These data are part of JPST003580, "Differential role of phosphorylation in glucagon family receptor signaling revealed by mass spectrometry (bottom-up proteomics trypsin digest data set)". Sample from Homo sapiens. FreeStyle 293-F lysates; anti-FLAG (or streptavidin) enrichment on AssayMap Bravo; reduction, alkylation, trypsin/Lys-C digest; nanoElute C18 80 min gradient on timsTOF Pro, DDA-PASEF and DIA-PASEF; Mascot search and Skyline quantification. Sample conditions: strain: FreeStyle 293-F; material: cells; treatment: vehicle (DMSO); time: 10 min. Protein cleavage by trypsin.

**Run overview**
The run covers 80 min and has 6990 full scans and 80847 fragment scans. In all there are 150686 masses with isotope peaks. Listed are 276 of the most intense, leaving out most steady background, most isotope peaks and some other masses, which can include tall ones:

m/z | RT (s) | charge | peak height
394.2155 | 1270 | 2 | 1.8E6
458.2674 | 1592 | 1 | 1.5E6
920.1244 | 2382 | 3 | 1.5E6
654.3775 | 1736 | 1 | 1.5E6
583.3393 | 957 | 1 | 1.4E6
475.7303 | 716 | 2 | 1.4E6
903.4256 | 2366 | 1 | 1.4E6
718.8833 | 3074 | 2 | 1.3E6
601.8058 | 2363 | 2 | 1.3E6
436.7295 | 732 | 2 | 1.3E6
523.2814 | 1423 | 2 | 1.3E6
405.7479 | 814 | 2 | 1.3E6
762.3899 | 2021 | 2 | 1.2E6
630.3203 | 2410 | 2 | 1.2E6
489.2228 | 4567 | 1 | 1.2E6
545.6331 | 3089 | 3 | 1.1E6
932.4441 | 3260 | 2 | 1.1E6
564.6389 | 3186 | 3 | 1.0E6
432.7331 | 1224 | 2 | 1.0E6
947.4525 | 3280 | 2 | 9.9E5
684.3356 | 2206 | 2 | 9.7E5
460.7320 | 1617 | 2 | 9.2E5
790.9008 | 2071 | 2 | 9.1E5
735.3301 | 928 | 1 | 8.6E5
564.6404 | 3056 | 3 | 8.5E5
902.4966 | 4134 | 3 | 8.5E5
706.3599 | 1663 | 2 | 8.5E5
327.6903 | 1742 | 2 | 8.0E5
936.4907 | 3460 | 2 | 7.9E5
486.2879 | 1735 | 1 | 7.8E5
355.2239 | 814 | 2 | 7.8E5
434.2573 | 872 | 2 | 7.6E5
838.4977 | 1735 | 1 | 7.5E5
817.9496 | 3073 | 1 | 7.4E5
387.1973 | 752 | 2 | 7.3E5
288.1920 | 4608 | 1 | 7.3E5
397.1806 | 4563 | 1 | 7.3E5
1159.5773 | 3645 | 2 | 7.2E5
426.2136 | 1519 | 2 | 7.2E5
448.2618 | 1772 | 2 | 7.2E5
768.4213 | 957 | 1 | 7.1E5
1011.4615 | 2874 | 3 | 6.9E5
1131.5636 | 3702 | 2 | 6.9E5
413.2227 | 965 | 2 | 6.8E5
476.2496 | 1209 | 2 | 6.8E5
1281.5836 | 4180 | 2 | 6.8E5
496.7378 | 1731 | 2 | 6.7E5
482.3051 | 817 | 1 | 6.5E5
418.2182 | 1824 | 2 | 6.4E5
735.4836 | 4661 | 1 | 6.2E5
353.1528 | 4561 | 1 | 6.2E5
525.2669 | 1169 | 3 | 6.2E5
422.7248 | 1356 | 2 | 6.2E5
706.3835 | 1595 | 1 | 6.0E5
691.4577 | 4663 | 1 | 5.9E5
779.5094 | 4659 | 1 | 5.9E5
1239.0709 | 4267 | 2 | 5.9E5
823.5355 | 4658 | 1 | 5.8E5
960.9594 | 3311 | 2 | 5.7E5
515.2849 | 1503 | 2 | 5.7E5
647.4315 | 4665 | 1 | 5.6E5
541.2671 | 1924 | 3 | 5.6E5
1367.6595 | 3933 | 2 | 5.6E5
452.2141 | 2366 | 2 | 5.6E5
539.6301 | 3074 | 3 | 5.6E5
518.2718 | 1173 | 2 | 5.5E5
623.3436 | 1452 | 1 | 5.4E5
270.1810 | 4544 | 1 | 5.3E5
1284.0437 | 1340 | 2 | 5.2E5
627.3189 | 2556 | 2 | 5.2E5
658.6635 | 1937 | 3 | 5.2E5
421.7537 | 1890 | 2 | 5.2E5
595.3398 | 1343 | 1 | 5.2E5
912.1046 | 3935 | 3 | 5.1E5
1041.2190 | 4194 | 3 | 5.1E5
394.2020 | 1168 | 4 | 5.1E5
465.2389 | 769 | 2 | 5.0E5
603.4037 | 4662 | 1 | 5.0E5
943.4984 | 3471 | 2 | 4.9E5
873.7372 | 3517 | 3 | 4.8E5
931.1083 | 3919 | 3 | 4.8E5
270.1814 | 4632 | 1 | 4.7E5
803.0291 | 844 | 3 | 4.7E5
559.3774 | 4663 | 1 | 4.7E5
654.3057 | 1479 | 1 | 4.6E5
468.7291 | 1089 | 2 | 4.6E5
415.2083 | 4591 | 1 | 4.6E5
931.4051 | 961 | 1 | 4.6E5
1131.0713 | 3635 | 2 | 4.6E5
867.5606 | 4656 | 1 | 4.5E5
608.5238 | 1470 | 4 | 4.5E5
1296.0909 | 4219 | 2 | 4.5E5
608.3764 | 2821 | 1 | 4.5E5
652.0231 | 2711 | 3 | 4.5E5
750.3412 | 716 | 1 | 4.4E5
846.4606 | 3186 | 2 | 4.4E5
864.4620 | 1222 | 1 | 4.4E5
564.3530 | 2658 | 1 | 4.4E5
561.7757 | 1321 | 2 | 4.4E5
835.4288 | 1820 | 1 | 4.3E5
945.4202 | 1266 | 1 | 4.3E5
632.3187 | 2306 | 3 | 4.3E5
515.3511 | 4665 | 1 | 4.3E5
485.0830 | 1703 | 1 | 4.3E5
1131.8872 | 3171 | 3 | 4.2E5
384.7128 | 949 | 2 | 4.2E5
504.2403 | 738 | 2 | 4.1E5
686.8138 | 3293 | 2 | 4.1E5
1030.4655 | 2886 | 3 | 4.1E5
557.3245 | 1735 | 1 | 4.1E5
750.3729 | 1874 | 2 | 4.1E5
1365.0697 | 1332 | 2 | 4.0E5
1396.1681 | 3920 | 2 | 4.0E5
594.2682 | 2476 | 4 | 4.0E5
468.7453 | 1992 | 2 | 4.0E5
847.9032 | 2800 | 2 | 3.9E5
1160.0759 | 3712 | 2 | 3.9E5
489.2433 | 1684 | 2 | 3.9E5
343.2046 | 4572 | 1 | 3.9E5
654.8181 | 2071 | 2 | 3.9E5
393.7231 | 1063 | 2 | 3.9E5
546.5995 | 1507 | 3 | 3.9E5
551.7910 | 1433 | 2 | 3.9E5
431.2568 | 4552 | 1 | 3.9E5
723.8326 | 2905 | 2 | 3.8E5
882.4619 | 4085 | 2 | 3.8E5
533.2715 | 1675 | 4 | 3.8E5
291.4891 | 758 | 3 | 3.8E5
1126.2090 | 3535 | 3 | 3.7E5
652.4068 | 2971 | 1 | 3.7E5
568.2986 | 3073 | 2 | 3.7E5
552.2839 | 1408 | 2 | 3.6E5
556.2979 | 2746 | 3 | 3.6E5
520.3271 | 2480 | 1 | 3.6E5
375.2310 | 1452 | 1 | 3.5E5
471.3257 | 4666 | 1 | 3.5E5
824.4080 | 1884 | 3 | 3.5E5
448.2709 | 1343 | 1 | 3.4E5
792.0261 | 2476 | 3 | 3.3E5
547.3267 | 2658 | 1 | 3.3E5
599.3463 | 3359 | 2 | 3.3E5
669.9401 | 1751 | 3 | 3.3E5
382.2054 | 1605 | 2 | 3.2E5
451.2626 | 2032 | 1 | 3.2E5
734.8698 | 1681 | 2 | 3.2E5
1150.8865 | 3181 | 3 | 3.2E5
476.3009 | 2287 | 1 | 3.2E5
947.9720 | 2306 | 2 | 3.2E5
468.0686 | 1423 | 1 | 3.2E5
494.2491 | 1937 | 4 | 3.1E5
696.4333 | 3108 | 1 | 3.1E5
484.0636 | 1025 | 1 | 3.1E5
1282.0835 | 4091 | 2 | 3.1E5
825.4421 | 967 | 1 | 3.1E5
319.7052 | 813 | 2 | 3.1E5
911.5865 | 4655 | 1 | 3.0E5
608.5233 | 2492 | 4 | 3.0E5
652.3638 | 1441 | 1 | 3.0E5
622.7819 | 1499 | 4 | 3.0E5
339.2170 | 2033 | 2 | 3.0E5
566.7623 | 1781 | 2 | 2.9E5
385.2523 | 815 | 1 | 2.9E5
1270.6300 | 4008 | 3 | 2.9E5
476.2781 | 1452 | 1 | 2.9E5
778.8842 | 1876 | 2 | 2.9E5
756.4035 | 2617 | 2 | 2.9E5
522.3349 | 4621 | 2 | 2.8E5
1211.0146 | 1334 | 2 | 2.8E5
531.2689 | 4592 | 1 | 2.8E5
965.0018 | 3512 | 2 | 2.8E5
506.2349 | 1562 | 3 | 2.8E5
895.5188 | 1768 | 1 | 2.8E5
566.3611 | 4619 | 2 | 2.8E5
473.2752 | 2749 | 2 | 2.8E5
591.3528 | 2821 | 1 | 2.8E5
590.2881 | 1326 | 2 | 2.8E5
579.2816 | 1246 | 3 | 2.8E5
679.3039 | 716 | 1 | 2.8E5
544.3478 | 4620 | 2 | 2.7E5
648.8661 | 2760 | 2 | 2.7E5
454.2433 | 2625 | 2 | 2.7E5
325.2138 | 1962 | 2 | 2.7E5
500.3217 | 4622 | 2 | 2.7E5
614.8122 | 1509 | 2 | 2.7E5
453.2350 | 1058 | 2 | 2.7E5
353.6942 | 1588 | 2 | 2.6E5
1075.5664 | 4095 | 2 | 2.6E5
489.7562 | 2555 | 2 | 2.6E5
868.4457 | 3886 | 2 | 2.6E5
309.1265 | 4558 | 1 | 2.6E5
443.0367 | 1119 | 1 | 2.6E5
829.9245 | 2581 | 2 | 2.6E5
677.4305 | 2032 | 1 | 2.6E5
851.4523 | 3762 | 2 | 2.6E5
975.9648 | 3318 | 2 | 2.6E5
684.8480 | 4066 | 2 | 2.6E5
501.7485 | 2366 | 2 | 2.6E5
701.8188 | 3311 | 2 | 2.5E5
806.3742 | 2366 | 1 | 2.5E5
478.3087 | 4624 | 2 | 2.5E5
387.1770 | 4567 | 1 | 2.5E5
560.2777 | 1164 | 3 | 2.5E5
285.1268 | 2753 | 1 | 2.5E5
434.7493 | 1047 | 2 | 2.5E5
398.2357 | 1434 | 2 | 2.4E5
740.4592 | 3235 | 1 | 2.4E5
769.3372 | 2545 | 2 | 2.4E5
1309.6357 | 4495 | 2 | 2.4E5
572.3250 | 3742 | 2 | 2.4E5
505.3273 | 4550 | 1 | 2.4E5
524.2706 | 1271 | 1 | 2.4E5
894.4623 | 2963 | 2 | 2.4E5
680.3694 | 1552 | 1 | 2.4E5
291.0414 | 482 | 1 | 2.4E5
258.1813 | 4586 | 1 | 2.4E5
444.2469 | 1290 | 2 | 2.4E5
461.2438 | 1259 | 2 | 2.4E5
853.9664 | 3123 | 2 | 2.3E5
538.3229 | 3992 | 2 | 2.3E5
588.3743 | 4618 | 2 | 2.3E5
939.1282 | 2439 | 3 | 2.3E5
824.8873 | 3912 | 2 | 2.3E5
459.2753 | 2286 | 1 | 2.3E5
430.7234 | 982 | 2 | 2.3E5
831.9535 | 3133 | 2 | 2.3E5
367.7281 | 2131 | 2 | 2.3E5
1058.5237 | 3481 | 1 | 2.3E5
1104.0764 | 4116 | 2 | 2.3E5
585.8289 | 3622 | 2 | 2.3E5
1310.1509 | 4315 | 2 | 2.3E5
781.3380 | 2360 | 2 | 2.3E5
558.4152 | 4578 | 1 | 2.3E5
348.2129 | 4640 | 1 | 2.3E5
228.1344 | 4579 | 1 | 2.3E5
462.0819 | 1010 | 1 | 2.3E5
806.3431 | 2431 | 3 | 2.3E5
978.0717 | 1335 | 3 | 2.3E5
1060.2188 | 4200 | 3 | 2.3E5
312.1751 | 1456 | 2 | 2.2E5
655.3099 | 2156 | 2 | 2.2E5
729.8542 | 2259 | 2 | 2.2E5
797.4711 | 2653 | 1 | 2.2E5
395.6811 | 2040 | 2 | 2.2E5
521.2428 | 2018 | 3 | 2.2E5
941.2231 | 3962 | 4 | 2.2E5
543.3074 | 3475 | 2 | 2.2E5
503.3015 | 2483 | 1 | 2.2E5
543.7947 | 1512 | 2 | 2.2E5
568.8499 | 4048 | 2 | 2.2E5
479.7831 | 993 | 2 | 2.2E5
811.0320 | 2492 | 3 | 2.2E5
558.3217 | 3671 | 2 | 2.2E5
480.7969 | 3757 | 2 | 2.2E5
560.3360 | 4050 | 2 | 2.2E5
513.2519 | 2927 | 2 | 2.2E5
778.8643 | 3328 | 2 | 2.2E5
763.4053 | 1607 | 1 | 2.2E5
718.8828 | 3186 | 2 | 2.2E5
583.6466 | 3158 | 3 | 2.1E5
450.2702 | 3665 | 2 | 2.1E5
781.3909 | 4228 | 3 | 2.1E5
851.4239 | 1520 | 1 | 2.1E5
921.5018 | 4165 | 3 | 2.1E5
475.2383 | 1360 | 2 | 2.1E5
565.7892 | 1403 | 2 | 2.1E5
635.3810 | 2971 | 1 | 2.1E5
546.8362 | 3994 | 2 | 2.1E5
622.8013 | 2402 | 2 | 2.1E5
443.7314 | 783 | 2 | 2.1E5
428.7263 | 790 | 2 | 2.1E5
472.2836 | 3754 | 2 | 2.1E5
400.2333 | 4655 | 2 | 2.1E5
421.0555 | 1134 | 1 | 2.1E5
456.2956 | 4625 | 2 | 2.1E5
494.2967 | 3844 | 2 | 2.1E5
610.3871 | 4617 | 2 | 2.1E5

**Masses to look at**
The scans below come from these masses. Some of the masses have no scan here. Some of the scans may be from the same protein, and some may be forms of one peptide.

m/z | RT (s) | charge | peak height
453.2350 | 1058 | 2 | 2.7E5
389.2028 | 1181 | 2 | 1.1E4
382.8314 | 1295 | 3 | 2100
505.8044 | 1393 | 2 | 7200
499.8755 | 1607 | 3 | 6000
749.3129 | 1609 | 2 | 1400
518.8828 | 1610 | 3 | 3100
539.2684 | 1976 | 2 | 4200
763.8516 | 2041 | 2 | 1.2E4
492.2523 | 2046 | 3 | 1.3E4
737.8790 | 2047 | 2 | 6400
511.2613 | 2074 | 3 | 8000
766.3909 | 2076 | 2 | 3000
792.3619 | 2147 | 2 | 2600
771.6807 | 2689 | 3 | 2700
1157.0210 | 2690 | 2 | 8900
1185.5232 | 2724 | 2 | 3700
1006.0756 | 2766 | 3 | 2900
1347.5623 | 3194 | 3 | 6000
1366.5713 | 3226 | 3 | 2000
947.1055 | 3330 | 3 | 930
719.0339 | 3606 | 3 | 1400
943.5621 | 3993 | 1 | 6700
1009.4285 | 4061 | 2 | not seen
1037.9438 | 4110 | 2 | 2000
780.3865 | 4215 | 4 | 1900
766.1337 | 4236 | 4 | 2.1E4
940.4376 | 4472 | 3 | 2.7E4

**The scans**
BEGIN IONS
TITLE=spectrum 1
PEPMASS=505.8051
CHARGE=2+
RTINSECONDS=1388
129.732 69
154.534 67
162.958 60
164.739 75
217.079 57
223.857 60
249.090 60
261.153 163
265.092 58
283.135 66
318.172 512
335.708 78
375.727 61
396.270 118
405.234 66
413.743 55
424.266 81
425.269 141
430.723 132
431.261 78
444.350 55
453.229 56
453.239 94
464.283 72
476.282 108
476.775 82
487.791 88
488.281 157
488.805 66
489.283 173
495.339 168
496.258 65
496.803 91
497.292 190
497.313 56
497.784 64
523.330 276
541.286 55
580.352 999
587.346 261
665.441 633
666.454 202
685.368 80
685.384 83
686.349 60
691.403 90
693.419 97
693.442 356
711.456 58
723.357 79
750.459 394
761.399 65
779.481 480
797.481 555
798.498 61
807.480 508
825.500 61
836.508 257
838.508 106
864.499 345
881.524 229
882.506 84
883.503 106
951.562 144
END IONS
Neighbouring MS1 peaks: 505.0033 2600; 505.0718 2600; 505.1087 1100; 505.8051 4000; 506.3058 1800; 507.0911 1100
Potential peptides:
1) [+57.0215]-RPIVGLGGGK (probable)
Protein: Four and a half LIM domains protein 3 (FHL3, Q13643)
Ions assigned: 580.352 b5, 665.441 a6, 797.481 y9, 318.172 y4, 807.480 b8, 779.481 a8, 750.459 b7, 693.442 b6, 864.499 b9, 523.330 b4, 587.346 y7, 836.508 a9, 497.292 p-NH3^2, 495.339 a4, 261.153 y3, 488.281 y6, 396.270 a3, 496.803 p-H2O^2, 424.266 b3, 431.261 y5, 375.727 b7^2

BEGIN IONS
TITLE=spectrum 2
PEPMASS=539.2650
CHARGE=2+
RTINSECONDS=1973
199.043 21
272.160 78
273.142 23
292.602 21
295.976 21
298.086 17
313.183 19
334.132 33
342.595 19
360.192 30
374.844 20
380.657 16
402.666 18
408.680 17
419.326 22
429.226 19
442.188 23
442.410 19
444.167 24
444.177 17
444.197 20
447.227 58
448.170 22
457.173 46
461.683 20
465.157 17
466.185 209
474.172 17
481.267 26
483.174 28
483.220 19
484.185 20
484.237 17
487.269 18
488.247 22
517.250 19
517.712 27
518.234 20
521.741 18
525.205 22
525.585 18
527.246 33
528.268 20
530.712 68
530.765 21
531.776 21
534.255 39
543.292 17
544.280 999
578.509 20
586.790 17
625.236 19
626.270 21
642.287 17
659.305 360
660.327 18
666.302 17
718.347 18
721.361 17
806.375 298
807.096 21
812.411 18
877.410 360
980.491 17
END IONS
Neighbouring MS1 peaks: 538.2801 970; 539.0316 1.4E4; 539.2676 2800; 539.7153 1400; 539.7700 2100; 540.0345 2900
Potential peptides:
1) SLAFDPSGQR (confident)
Protein: Probable cytosolic iron-sulfur protein assembly protein CIAO1 (CIAO1, O76071)
Ions assigned: 544.280 y5, 659.305 y6, 877.410 y8, 806.375 y7, 272.160 b3, 447.227 y4, 534.255 b5, 527.246 y5-NH3, 360.192 y3, 429.226 y4-H2O, 718.347 b7, 642.287 y6-NH3

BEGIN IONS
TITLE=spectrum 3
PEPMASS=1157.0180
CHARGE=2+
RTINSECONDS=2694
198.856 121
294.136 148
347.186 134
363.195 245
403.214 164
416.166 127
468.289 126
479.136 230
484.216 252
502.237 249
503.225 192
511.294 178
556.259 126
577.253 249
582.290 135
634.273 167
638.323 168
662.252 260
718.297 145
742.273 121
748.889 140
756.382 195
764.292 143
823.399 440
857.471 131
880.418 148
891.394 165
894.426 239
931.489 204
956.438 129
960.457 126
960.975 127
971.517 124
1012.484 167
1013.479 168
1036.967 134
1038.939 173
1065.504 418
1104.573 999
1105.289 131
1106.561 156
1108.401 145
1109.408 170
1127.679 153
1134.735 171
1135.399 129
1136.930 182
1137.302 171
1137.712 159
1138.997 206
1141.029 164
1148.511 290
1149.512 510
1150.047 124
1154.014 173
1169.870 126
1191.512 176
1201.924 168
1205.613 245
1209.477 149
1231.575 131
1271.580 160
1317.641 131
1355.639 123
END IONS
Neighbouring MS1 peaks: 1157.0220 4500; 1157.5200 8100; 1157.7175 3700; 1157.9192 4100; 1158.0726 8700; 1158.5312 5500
Potential peptides:
1) EC[+57.0215]LVC[+57.0215]TGC[+57.0215]QTPLAGQQFTSR (probable)
Protein: Four and a half LIM domains protein 3 (FHL3, Q13643)
Ions assigned: 1104.573 y10, 823.399 y7, 1148.511 p-NH3^2, 662.252 b5, 484.216 b4-H2O, 502.237 b4, 363.195 y3, 1205.613 y11, 894.426 y8, 479.136 internal C[+57.0215]TGC[+57.0215], 1109.408 b9 13C, 638.323 y5, 1012.484 y18^2, 1209.477 b10, 1108.401 b9

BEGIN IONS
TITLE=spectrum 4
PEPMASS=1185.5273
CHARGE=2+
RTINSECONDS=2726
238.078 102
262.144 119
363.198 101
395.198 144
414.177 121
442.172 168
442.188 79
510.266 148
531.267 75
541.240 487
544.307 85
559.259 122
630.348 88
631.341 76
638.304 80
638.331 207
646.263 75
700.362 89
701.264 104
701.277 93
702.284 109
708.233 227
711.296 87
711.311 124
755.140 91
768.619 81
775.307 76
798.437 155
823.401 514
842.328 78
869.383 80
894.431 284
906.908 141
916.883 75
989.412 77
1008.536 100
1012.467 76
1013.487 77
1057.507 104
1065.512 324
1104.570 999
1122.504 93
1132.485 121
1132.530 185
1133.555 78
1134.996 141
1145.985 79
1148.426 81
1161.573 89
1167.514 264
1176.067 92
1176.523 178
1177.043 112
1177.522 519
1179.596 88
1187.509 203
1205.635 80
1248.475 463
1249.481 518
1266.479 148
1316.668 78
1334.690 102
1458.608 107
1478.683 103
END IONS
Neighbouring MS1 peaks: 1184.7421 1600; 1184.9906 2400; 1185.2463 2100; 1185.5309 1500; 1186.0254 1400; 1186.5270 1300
Potential peptides:
1) [+57.0215]-EC[+57.0215]LVC[+57.0215]TGC[+57.0215]QTPLAGQQFTSR (unlikely)
2) E[+57.0215]C[+57.0215]LVC[+57.0215]TGC[+57.0215]QTPLAGQQFTSR (unlikely)
Positional isomers that this scan does not fully resolve.
Protein: Four and a half LIM domains protein 3 (FHL3, Q13643), if the peptide is right
Ions assigned, assuming the first: 1104.570 y10, 1249.481 b10-NH3, 823.401 y7, 541.240 b4-H2O, 1248.475 b10-H2O, 894.431 y8, 638.331 y5, 1176.523 p-H2O^2, 442.172 b3-H2O, 510.266 y4, 1266.479 b10, 559.259 b4, 1177.043 p-NH3^2, 1458.608 b12-H2O, 363.198 y3, 701.277 b5-H2O, 1148.426 b9-NH3, 1205.635 y11, 1316.668 y12-NH3

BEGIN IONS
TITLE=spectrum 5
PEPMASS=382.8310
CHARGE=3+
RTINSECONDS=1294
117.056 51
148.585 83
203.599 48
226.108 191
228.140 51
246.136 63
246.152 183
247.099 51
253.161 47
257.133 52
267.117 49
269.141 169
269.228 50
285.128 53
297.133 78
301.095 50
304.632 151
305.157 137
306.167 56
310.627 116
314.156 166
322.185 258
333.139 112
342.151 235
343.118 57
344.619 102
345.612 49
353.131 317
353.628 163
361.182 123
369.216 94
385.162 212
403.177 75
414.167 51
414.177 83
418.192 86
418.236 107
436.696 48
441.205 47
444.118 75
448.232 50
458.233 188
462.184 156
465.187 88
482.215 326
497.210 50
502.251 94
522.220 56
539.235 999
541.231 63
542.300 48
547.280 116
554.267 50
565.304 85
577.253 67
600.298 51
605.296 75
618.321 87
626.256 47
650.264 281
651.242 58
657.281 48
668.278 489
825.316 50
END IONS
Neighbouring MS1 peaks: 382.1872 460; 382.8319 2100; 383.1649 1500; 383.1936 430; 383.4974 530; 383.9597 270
Potential peptides:
1) [+57.0215]-HFHEGC[+57.0215]FR (possible)
2) H[+57.0215]FHEGC[+57.0215]FR (unlikely)
Positional isomers that this scan does not fully resolve.
Protein: Four and a half LIM domains protein 3 (FHL3, Q13643), if the peptide is right
Ions assigned, assuming the first: 539.235 y4, 668.278 y5, 482.215 y3, 650.264 y5-H2O, 322.185 y2, 342.151 b2, 314.156 a2, 304.632 b4^2, 305.157 y2-NH3, 333.139 b5^2, 465.187 y3-NH3, 414.177 internal FHE, 403.177 y6^2, 651.242 y5-NH3, 522.220 y4-NH3, 825.316 b6

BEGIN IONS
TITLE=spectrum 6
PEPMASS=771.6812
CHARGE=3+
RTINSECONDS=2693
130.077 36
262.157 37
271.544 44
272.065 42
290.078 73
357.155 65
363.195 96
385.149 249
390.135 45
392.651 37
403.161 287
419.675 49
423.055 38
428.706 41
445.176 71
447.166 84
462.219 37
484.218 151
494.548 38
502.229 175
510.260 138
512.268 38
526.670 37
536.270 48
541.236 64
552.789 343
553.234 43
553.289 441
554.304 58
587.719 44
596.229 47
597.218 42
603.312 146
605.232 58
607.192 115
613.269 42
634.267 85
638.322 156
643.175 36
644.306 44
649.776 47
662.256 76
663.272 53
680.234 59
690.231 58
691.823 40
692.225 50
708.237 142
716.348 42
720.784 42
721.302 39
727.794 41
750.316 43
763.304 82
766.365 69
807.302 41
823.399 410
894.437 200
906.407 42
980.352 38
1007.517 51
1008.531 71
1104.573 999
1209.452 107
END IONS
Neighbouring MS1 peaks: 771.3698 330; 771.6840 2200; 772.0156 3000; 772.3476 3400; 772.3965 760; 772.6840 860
The same neutral mass as scan 3, at another charge and at about the same time. Shared peaks include that scan's b4, b5, b10, y3, y5, y7, y8 and y10.
Potential peptides:
1) EC[+57.0215]LVC[+57.0215]TGC[+57.0215]QTPLAGQQFTSR (confident)
Protein: Four and a half LIM domains protein 3 (FHL3, Q13643)
Ions assigned: 1104.573 y10, 553.289 y10^2 13C, 823.399 y7, 552.789 y10^2, 403.161 b3, 385.149 b3-H2O, 894.437 y8, 502.229 b4, 638.322 y5, 484.218 b4-H2O, 603.312 y11^2, 510.260 y4, 1209.452 b10, 363.195 y3, 634.267 a5, 763.304 b6, 662.256 b5, 290.078 b2, 1007.517 y9, 906.407 y16^2, 272.065 b2-H2O, 980.352 b8

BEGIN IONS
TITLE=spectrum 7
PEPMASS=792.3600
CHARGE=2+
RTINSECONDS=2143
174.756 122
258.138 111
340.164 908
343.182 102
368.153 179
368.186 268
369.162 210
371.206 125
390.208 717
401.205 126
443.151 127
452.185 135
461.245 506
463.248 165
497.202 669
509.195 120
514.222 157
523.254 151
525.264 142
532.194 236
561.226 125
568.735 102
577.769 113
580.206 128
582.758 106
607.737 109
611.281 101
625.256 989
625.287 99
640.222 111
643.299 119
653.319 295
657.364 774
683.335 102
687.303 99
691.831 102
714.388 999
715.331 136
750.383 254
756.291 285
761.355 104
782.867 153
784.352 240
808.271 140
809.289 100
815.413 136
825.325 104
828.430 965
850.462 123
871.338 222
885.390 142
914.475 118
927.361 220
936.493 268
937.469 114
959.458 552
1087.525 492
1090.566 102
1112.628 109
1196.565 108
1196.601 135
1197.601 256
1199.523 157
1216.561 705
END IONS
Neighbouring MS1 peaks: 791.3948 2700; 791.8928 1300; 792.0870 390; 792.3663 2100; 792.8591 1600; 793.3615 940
Potential peptides:
1) [+57.0215]-FYEQMNGPVAGASR (likely)
Protein: Elongation factor 1-delta (EEF1D, P29692), if the peptide is right
Ions assigned: 714.388 y8, 625.256 b4, 828.430 y9, 340.164 a2, 657.364 y7, 390.208 y4, 1216.561 y12, 497.202 b3, 959.458 y10, 461.245 y5, 1087.525 y11, 756.291 b5, 927.361 b7, 368.153 b2, 1199.523 y12-NH3

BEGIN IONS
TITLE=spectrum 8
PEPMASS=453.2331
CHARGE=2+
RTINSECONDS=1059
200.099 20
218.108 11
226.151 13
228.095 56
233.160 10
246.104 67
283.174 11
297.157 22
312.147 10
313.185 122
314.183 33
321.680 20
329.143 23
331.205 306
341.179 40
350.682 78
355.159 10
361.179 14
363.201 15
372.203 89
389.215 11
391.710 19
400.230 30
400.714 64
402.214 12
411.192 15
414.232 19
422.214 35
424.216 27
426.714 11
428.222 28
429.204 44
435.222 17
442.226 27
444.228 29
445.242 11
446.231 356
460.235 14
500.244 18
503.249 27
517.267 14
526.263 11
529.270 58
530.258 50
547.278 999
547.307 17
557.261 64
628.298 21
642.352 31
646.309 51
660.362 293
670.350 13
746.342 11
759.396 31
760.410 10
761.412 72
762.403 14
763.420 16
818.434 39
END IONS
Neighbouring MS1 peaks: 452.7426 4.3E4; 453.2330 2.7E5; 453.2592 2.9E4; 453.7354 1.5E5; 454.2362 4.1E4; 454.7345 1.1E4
Potential peptides:
1) [+57.0215]-STLTGVDR (likely)
Protein: Low-density lipoprotein receptor-related protein 2 (LRP2, P98164), if the peptide is right
Ions assigned: 547.278 y5, 446.231 y4, 660.362 y6, 372.203 y7-H2O^2, 761.412 y7, 246.104 b2, 529.270 y5-H2O, 228.095 b2-H2O, 530.258 y5-NH3, 429.204 y4-NH3, 341.179 b3-H2O, 642.352 y6-H2O, 444.228 p-H2O^2, 428.222 y4-H2O, 442.226 b4-H2O, 321.680 y6-H2O^2, 517.267 b5, 460.235 b4, 389.215 y3, 218.108 a2

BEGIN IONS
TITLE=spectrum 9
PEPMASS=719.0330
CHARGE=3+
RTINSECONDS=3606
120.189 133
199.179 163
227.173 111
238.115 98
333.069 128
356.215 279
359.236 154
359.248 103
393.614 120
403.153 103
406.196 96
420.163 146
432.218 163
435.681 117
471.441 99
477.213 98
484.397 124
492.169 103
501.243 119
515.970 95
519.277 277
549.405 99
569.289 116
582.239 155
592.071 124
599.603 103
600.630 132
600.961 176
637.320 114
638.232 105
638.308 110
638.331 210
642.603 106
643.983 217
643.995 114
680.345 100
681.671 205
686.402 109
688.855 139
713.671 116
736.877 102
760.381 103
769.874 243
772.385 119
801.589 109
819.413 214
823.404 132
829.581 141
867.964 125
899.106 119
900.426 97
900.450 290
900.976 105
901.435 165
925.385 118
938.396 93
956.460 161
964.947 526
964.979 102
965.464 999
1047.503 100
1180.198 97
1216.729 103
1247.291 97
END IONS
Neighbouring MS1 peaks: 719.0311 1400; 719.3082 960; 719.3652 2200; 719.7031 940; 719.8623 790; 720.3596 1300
Potential peptides:
1) LLEYVYTHWEHPLDALR (probable)
Protein: tRNA (32-2'-O)-methyltransferase regulator THADA (THADA, Q6YHU6)
Ions assigned: 356.215 b3, 519.277 b4, 600.961 y14^3 13C, 199.179 a2, 359.236 y3, 600.630 y14^3, 637.320 y10^2, 227.173 b2

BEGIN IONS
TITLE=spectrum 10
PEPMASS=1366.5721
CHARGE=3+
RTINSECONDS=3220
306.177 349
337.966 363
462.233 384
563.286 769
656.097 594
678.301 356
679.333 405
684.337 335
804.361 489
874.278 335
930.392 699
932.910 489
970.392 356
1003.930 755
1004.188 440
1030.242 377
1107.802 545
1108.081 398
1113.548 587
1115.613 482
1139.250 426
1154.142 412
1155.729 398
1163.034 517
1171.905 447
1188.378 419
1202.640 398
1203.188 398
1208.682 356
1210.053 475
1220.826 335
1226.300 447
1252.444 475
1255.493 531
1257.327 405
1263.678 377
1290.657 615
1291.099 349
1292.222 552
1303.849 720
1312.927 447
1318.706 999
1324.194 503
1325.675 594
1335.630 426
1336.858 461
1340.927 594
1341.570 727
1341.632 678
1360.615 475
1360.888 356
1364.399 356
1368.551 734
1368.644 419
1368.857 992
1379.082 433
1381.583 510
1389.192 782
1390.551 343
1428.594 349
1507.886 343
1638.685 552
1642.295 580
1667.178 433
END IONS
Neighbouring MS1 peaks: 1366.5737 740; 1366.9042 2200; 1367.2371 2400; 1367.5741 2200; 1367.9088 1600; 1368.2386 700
Potential peptides:
1) [+57.0215]-YIQTDSGPYC[+57.0215]VPC[+57.0215]YDNTFANTC[+57.0215]AEC[+57.0215]QQLIGHDSR (unlikely)
Protein: Four and a half LIM domains protein 3 (FHL3, Q13643), if the peptide is right
Ions assigned: 563.286 b4, 1003.930 y17^2, 1341.570 b11, 930.392 y16^2, 1638.685 y27^2, 804.361 b7-H2O, 1379.082 y23^2, 1667.178 y28^2, 462.233 b3, 678.301 b5, 1360.888 p-NH3^3, 306.177 a2, 1428.594 y24^2, 684.337 y6

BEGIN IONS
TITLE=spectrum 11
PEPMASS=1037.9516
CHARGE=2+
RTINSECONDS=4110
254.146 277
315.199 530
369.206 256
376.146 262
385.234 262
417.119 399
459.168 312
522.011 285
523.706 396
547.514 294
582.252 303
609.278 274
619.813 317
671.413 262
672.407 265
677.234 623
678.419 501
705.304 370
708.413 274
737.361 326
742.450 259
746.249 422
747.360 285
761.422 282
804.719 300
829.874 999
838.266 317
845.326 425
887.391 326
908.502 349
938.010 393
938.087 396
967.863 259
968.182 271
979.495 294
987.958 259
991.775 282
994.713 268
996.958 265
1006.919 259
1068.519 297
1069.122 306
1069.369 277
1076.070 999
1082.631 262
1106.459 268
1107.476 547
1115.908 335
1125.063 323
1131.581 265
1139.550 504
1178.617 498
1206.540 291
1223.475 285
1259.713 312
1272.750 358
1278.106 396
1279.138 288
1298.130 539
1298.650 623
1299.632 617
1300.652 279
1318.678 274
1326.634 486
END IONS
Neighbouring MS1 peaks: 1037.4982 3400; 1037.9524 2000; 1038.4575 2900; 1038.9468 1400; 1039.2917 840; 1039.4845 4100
Potential peptides:
1) [+57.0215]-DEDPYC[+57.0215]VAC[+57.0215]FGELFAPK (unlikely)
Protein: Four and a half LIM domains protein 3 (FHL3, Q13643), if the peptide is right
Ions assigned: 829.874 y14^2, 677.234 b5, 315.199 y3, 1139.550 y10, 417.119 b3, 908.502 y8, 887.391 y15^2, 619.813 y11^2, 1068.519 y9, 761.422 y7

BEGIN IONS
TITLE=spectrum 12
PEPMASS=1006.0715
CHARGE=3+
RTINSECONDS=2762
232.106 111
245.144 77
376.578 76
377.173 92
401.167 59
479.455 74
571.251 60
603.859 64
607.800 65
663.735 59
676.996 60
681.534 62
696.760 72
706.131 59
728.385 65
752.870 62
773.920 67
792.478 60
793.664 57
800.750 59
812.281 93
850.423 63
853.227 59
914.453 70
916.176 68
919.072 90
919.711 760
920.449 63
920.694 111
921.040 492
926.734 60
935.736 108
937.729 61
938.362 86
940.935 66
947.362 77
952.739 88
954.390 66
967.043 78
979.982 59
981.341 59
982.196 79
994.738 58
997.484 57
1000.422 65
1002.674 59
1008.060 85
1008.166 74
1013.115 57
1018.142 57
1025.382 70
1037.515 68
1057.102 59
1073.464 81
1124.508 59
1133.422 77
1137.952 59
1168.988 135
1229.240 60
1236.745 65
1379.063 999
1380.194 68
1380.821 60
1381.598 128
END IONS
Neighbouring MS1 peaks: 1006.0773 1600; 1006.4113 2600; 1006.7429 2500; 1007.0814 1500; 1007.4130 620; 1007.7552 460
Potential peptides:
1) C[+57.0215]VPC[+57.0215]YDNTFANTC[+57.0215]AEC[+57.0215]QQLIGHDSR (unlikely)
Protein: Four and a half LIM domains protein 3 (FHL3, Q13643), if the peptide is right
Ions assigned: 1379.063 y23^2, 1168.988 y20^2, 377.173 y3, 952.739 y24^3, 1000.422 p-NH3^3, 571.251 y5

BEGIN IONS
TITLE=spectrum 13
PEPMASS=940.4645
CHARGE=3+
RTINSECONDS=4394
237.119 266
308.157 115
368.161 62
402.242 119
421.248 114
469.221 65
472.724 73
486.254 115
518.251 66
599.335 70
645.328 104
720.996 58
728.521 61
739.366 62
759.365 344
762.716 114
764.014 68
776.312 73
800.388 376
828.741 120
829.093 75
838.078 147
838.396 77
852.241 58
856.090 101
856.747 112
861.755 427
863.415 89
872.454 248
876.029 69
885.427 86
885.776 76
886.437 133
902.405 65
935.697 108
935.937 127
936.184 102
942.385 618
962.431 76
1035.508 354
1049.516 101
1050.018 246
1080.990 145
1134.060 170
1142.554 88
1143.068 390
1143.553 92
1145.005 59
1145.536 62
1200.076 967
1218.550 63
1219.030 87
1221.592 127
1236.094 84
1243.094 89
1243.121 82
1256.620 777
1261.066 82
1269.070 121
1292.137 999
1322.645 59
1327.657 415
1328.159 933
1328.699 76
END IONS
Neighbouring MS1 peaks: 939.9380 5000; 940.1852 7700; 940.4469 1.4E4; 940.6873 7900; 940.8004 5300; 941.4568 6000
Potential peptides:
1) VGTDLLEEEITKFEEHVQSVDIAAF (probable)
Protein: Elongation factor 1-delta (EEF1D, P29692)
Ions assigned: 1292.137 b23^2, 1200.076 b21^2, 1328.159 b24^2 13C, 1256.620 b22^2, 1327.657 b24^2, 237.119 y2, 1050.018 b18^2 13C, 1134.060 b20-NH3^2, 935.937 b16^2, 486.254 b5, 308.157 y3, 421.248 y4, 1049.516 b18^2, 1142.554 b20^2, 1328.699 b12, 599.335 b6, 518.251 y5-H2O

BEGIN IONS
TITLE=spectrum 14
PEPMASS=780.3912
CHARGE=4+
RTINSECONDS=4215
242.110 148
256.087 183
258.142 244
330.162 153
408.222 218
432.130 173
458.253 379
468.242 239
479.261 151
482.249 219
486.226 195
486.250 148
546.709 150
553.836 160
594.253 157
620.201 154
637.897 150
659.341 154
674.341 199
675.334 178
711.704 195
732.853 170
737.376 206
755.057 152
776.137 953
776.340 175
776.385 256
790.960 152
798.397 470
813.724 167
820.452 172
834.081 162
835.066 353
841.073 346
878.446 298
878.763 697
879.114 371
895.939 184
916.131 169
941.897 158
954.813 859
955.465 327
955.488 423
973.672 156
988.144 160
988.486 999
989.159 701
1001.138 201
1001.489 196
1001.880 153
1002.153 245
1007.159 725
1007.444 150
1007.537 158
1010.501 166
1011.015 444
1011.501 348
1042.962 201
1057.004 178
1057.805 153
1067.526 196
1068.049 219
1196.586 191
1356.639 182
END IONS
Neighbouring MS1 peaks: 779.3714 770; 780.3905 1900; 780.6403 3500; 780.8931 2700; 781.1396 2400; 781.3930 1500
Potential peptides:
1) VGTDLLEEEITKFEEH[+57.0215]VQSVDIAAFNK (unlikely)
2) VGTDLLEEEITKFEEHVQSVD[+57.0215]IAAFNK (unlikely)
3) VGTDLLEEEITKFEE[+57.0215]HVQSVDIAAFNK (unlikely)
4) VGTDLLEEEITKFE[+57.0215]EHVQSVDIAAFNK (unlikely)
Positional isomers that this scan does not fully resolve.
Protein: Elongation factor 1-delta (EEF1D, P29692), if the peptide is right
Ions assigned, assuming the first: 776.137 p-NH3^4, 1007.159 y26^3, 955.465 b16-H2O^2, 878.446 y22^3, 776.385 p-NH3^4 13C, 258.142 b3, 468.242 b5-H2O, 408.222 y3, 1001.489 y17-H2O^2, 711.704 y18^3, 895.939 y15^2, 916.131 y23^3, 1010.501 y17^2, 988.144 y25^3, 330.162 internal TDL, 479.261 y4, 486.250 b5

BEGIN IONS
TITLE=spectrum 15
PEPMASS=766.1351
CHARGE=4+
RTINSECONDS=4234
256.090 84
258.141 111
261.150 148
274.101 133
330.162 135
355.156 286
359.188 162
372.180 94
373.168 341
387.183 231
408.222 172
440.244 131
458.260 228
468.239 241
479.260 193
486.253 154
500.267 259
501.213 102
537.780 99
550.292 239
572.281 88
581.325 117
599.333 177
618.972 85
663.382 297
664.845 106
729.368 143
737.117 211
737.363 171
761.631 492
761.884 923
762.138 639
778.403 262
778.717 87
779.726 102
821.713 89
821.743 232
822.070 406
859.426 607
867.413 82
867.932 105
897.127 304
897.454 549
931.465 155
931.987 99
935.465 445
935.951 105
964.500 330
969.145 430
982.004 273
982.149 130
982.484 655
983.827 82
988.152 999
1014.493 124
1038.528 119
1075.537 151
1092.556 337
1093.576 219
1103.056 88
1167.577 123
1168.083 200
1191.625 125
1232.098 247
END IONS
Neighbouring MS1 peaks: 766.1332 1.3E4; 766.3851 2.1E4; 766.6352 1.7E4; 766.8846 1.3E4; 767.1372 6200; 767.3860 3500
Compared with scan 13, the neutral mass is about 242.14 Da heavier. The peaks in common include that scan's b5, b6 and b16^2. Moved by the same mass: scan 13's y2 to 479.260 (y4 here), y3 to 550.292 (y5 here), y4 to 663.382 (y6 here).
Potential peptides:
1) VGTDLLEEEITKFEEHVQSVDIAAFNK (confident)
Protein: Elongation factor 1-delta (EEF1D, P29692)
Ions assigned: 988.152 y26^3, 761.884 p-NH3^4, 762.138 p-NH3^4 13C, 859.426 y22^3, 897.454 y23^3 13C, 761.631 p-H2O^4, 935.465 y24^3, 969.145 y25^3, 822.070 y21^3 13C, 373.168 b4, 1092.556 y10, 964.500 y9, 897.127 y23^3, 663.382 y6, 355.156 b4-H2O, 982.004 y17^2, 778.403 y7, 1232.098 y21^2, 468.239 b5-H2O, 550.292 y5, 821.743 y21^3, 387.183 internal GTDL, 458.260 a5, 1168.083 y20^2 13C, 479.260 y4, 599.333 b6, 408.222 y3, 931.465 y16^2, 486.253 b5, 1075.537 y10-NH3, 261.150 y2, 729.368 y13^2, 330.162 internal TDL, 274.101 internal GTD, 1191.625 y11, 1167.577 y20^2, 1038.528 y18^2, 581.325 b6-H2O, 258.141 b3, 664.845 b12^2, 935.951 b16^2, 501.213 internal LEEE, 537.780 y10-H2O^2, 1103.056 y19^2, 778.717 y20^3, 256.090 internal GTD-H2O, 867.413 b15^2

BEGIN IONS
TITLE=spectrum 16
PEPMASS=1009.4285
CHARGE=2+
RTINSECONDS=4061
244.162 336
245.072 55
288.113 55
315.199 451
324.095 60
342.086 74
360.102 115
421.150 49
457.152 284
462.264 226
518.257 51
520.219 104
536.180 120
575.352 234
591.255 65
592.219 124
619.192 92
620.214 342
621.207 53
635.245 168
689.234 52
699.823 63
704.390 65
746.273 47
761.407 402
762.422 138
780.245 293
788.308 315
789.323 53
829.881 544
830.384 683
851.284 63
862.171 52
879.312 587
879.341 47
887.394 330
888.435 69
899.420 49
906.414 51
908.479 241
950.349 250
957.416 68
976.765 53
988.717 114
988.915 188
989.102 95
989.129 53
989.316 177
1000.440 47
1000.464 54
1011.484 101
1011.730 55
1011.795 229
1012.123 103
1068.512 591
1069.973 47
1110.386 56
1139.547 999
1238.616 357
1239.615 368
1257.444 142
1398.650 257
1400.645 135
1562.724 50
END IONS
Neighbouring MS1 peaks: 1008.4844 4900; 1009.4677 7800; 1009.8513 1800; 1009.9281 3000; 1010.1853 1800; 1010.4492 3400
Potential peptides:
1) DEDPYC[+57.0215]VAC[+57.0215]FGELFAPK (confident)
Protein: Four and a half LIM domains protein 3 (FHL3, Q13643)
Ions assigned: 1139.547 y10, 830.384 y14^2 13C, 1068.512 y9, 879.312 b7, 829.881 y14^2, 315.199 y3, 761.407 y7, 1239.615 y11 13C, 1238.616 y11, 620.214 b5, 244.162 y2, 887.394 y15^2, 780.245 b6, 457.152 b4, 1398.650 y12, 950.349 b8, 908.479 y8, 575.352 y5, 462.264 y4, 1257.444 b10, 592.219 a5, 536.180 internal DPYC[+57.0215], 360.102 b3, 520.219 internal PYC[+57.0215]V, 342.086 b3-H2O, 591.255 internal PYC[+57.0215]VA, 704.390 y6, 699.823 y12^2, 1110.386 b9, 245.072 b2, 421.150 internal PYC[+57.0215]

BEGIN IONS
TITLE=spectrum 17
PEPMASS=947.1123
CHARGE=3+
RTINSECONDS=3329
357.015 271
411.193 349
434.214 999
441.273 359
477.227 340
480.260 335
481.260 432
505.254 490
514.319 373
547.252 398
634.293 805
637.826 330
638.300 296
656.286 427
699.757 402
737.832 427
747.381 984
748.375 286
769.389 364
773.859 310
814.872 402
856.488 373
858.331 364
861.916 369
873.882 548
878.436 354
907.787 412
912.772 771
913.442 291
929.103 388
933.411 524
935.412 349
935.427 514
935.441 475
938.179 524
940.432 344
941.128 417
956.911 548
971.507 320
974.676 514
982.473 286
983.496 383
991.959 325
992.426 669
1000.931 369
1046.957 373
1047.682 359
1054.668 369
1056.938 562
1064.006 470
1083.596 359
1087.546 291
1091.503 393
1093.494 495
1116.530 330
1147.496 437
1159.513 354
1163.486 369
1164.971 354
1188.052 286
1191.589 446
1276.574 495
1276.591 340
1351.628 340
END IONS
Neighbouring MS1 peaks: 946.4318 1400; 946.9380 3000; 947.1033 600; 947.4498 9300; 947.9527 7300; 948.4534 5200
Potential peptides:
1) SSILLDVKPW[+31.9898]DDETDM[+15.9949]AQLEAC[+57.0215]VR (unlikely)
Protein: Elongation factor 1-delta (EEF1D, P29692), if the peptide is right
Ions assigned: 434.214 y3, 747.381 y6, 634.293 y5, 992.426 y16^2, 873.882 b15^2, 1093.494 y9, 505.254 y4, 547.252 y9^2, 514.319 b5, 1046.957 b18^2, 1163.486 y19^2, 1159.513 b20-NH3^2, 1276.591 y21^2

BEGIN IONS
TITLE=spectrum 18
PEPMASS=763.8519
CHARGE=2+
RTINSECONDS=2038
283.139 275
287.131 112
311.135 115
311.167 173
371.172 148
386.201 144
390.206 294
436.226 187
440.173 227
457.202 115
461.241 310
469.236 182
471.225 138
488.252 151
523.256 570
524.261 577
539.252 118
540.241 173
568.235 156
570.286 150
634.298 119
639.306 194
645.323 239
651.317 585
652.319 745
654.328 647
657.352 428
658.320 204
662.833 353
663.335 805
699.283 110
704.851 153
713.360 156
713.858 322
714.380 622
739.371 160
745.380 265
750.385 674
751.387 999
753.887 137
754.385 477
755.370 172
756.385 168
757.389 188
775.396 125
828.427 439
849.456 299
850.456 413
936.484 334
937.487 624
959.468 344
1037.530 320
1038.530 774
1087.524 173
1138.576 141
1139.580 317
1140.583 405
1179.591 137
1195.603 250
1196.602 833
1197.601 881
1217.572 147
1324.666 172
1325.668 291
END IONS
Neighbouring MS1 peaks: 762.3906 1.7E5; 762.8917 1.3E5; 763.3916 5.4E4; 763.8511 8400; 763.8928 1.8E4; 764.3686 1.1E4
Potential peptides:
1) FYEQMNGPVAGASR (probable)
Protein: Elongation factor 1-delta (EEF1D, P29692)
Ions assigned: 714.380 y8, 828.427 y9, 657.352 y7, 959.468 y10, 461.241 y5, 390.206 y4, 283.139 a2, 440.173 b3, 540.241 a4, 1087.524 y11, 568.235 b4, 471.225 y10-H2O^2, 311.135 b2, 699.283 b5
Looks chimeric with: VTQGTTSVVQSFNR/2 at m/z 762.39, with 386.201 b4, 436.226 y3, 523.256 y4, 651.317 y5, 750.385 y6, 849.456 y7, 936.484 y8, 1037.530 y9, 1138.576 y10, 1195.603 y11

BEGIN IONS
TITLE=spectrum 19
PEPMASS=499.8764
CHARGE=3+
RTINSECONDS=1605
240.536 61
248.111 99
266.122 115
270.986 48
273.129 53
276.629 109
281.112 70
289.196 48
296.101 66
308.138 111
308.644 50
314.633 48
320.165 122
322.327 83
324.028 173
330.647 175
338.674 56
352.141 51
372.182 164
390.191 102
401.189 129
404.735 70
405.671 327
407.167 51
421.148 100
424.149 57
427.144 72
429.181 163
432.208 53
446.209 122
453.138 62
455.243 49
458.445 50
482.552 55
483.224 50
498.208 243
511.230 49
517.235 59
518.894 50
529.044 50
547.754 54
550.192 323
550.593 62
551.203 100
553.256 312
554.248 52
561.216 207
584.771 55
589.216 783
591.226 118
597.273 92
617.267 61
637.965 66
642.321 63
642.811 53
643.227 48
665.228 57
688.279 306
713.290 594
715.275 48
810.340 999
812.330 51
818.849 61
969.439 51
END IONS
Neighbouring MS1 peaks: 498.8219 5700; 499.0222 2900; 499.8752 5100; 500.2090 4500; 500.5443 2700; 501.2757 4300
Potential peptides:
1) GAHYC[+57.0215]VPC[+57.0215]YENK (confident)
Protein: Four and a half LIM domains protein 3 (FHL3, Q13643)
Ions assigned: 810.340 y6, 589.216 b5, 713.290 y5, 405.671 y6^2, 550.192 internal PC[+57.0215]YE, 553.256 y4, 688.279 b6, 561.216 a5, 372.182 y3-H2O, 429.181 b4, 401.189 a4, 446.209 y7-H2O^2, 266.122 b3, 390.191 y3, 421.148 internal PC[+57.0215]Y, 248.111 b3-H2O, 453.138 internal C[+57.0215]YE

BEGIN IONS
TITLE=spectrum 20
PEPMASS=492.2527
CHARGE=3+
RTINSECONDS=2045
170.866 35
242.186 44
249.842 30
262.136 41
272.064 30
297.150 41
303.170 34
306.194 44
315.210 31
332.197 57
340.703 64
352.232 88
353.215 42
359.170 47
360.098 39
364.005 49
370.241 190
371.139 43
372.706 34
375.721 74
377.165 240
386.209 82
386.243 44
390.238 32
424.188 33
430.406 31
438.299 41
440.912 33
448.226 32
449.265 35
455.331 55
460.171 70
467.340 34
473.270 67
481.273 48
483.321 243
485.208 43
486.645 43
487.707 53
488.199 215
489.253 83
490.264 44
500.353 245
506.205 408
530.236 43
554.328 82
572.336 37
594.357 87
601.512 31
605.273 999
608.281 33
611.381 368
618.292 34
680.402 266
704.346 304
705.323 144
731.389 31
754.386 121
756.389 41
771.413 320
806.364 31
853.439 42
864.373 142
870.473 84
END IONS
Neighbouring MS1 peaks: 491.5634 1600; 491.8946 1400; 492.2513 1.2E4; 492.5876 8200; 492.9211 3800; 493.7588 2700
Potential peptides:
1) KLQIQC[+57.0215]VVEDDK (confident)
Protein: Elongation factor 1-delta (EEF1D, P29692) (or a close relative)
Ions assigned: 605.273 y5, 506.205 y4, 611.381 b5, 771.413 b6, 704.346 y6, 483.321 b4, 377.165 y3, 488.199 y4-H2O, 370.241 b3, 864.373 y7, 754.386 b6-NH3, 352.232 b3-H2O, 594.357 b5-NH3, 870.473 b7, 386.209 b6^2, 455.331 a4, 487.707 y8-H2O^2, 359.170 internal C[+57.0215]VV, 242.186 b2, 306.194 b5^2, 530.236 internal QIQC[+57.0215], 353.215 b3-NH3, 262.136 y2, 360.098 internal EDD, 608.281 y10-H2O^2

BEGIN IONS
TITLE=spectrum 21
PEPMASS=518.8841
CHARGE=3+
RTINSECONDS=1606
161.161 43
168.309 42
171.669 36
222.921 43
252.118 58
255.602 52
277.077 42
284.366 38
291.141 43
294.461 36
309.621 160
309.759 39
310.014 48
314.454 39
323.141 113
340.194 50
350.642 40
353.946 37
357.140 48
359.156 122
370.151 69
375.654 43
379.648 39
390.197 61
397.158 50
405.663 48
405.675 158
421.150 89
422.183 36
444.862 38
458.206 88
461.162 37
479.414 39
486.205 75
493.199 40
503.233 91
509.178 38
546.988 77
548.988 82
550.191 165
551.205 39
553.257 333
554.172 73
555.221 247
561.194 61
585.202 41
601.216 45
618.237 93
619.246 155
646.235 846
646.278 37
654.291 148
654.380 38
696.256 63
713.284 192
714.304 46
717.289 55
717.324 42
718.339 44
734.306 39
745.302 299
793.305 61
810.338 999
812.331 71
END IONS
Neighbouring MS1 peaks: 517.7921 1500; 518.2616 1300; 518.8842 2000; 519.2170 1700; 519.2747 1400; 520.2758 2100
Relative to scan 19, the neutral mass is about 57.02 Da heavier. Shared peaks include that scan's y3, y4, y5, y6 and y6^2. Shifted by that mass: scan 19's b3 to 323.141, b4 to 486.205, b5 to 646.235, b6 to 745.302.
Potential peptides:
1) [+57.0215]-GAHYC[+57.0215]VPC[+57.0215]YENK (possible)
2) GAH[+57.0215]YC[+57.0215]VPC[+57.0215]YENK (unlikely)
Positional isomers that this scan does not fully resolve.
Protein: Four and a half LIM domains protein 3 (FHL3, Q13643), if the peptide is right
Ions assigned, assuming the first: 810.338 y6, 646.235 b5, 553.257 y4, 745.302 b6, 713.284 y5, 550.191 internal PC[+57.0215]YE, 405.675 y6^2, 323.141 b3, 618.237 a5, 421.150 internal PC[+57.0215]Y, 486.205 b4, 696.256 y5-NH3, 390.197 y3, 793.305 y6-NH3, 397.158 y6-NH3^2

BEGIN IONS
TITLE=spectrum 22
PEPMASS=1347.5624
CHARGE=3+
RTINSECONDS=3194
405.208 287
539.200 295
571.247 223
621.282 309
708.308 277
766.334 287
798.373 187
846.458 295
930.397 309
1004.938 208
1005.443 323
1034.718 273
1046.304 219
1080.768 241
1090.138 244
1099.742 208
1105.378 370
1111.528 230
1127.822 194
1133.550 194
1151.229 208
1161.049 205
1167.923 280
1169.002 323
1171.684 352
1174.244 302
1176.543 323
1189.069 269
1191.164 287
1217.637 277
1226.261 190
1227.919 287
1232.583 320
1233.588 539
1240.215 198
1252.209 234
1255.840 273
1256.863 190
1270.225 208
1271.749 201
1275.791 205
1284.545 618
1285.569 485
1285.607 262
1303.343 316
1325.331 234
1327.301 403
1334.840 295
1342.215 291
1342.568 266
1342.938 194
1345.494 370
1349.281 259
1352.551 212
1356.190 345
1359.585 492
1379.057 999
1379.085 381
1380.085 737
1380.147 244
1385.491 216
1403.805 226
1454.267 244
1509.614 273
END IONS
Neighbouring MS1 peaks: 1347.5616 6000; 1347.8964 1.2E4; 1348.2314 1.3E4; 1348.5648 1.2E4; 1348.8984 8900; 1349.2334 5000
Potential peptides:
1) YIQTDSGPYC[+57.0215]VPC[+57.0215]YDNTFANTC[+57.0215]AEC[+57.0215]QQLIGHDSR (possible)
Protein: Four and a half LIM domains protein 3 (FHL3, Q13643), if the peptide is right
Ions assigned: 1284.545 b11, 1379.085 y23^2, 1169.002 y20^2, 621.282 b5, 930.397 y16^2, 405.208 b3, 708.308 b6, 571.247 y5

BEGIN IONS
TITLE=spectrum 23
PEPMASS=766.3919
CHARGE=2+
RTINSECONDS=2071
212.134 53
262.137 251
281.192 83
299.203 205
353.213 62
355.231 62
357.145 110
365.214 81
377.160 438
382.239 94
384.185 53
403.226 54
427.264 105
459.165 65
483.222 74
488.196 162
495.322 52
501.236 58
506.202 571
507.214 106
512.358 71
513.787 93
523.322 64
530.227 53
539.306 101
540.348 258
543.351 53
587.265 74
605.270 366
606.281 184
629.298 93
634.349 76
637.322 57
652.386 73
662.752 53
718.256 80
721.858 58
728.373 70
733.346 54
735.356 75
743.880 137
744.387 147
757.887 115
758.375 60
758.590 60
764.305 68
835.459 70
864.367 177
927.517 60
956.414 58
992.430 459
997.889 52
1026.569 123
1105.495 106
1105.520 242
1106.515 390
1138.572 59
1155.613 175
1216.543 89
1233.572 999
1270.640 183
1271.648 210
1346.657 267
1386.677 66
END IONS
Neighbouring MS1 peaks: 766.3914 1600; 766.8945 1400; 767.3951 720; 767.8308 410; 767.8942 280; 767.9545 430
Relative to scan 20, the neutral mass is about 57.03 Da heavier. Shared peaks include that scan's y2, y3, y4, y5 and y7. Moved by the same mass: that scan's b3 to 427.264, b4 to 540.348, b7 to 927.517.
Potential peptides:
1) [+57.0215]-KLQIQC[+57.0215]VVEDDK (probable)
Protein: Elongation factor 1-delta (EEF1D, P29692) (or a close relative)
Ions assigned: 1233.572 y10, 506.202 y4, 992.430 y8, 377.160 y3, 605.270 y5, 1346.657 y11, 540.348 b4, 262.137 y2, 1105.520 y9, 1271.648 b10 13C, 299.203 b2, 1270.640 b10, 864.367 y7, 1155.613 b9, 488.196 y4-H2O, 1026.569 b8, 757.887 p-NH3^2, 427.264 b3, 513.787 b8^2, 1216.543 y10-NH3, 281.192 b2-H2O, 587.265 y5-H2O, 523.322 b4-NH3, 355.231 internal LQI, 927.517 b7, 1138.572 b9-NH3

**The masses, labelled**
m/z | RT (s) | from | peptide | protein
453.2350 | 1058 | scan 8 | [+57.0215]-STLTGVDR (uncertain) | LRP2, if the peptide is right
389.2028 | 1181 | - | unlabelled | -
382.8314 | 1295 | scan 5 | [+57.0215]-HFHEGC[+57.0215]FR (uncertain) | FHL3, if the peptide is right
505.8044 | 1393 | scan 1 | [+57.0215]-RPIVGLGGGK | FHL3
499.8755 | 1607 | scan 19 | GAHYC[+57.0215]VPC[+57.0215]YENK | FHL3
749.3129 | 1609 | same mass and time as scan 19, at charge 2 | GAHYC[+57.0215]VPC[+57.0215]YENK | FHL3
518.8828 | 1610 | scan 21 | [+57.0215]-GAHYC[+57.0215]VPC[+57.0215]YENK (uncertain) | FHL3, if the peptide is right
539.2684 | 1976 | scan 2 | SLAFDPSGQR | CIAO1
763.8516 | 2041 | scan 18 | FYEQMNGPVAGASR | EEF1D
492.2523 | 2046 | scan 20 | KLQIQC[+57.0215]VVEDDK | EEF1D (or a close relative)
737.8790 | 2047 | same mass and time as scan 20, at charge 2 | KLQIQC[+57.0215]VVEDDK | EEF1D (or a close relative)
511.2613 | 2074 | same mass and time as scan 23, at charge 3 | [+57.0215]-KLQIQC[+57.0215]VVEDDK | EEF1D (or a close relative)
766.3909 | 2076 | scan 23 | [+57.0215]-KLQIQC[+57.0215]VVEDDK | EEF1D (or a close relative)
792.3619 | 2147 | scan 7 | [+57.0215]-FYEQMNGPVAGASR (uncertain) | EEF1D, if the peptide is right
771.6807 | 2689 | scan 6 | EC[+57.0215]LVC[+57.0215]TGC[+57.0215]QTPLAGQQFTSR | FHL3
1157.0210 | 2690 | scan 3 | EC[+57.0215]LVC[+57.0215]TGC[+57.0215]QTPLAGQQFTSR | FHL3
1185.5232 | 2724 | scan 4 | [+57.0215]-EC[+57.0215]LVC[+57.0215]TGC[+57.0215]QTPLAGQQFTSR (only a guess) | FHL3, if the peptide is right
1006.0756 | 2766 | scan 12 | C[+57.0215]VPC[+57.0215]YDNTFANTC[+57.0215]AEC[+57.0215]QQLIGHDSR (only a guess) | FHL3, if the peptide is right
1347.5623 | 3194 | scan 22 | YIQTDSGPYC[+57.0215]VPC[+57.0215]YDNTFANTC[+57.0215]AEC[+57.0215]QQLIGHDSR (uncertain) | FHL3, if the peptide is right
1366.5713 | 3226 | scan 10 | [+57.0215]-YIQTDSGPYC[+57.0215]VPC[+57.0215]YDNTFANTC[+57.0215]AEC[+57.0215]QQLIGHDSR (only a guess) | FHL3, if the peptide is right
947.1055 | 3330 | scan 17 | SSILLDVKPW[+31.9898]DDETDM[+15.9949]AQLEAC[+57.0215]VR (only a guess) | EEF1D, if the peptide is right
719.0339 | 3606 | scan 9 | LLEYVYTHWEHPLDALR | THADA
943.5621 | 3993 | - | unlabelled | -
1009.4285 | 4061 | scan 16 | DEDPYC[+57.0215]VAC[+57.0215]FGELFAPK | FHL3
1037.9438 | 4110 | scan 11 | [+57.0215]-DEDPYC[+57.0215]VAC[+57.0215]FGELFAPK (only a guess) | FHL3, if the peptide is right
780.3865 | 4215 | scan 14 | VGTDLLEEEITKFEEH[+57.0215]VQSVDIAAFNK (only a guess) | EEF1D, if the peptide is right
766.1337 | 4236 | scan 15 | VGTDLLEEEITKFEEHVQSVDIAAFNK | EEF1D
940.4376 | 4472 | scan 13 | VGTDLLEEEITKFEEHVQSVDIAAF | EEF1D

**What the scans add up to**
- Scans 1, 3, 6, 16 and 19: 4 peptides of Four and a half LIM domains protein 3 (FHL3, Q13643). These scans cover residues 146-157, 184-220 and 226-235 of its 280 residues. Scans 4, 5, 10, 11, 12, 21 and 22 may belong here too.
- Scans 13, 15, 18, 20 and 23: 4 peptides of Elongation factor 1-delta (EEF1D, P29692). These scans cover residues 25-38 and 242-280 of its 281 residues. 1 of the peptides could also come from a close relative. Scans 7, 14 and 17 may belong here too.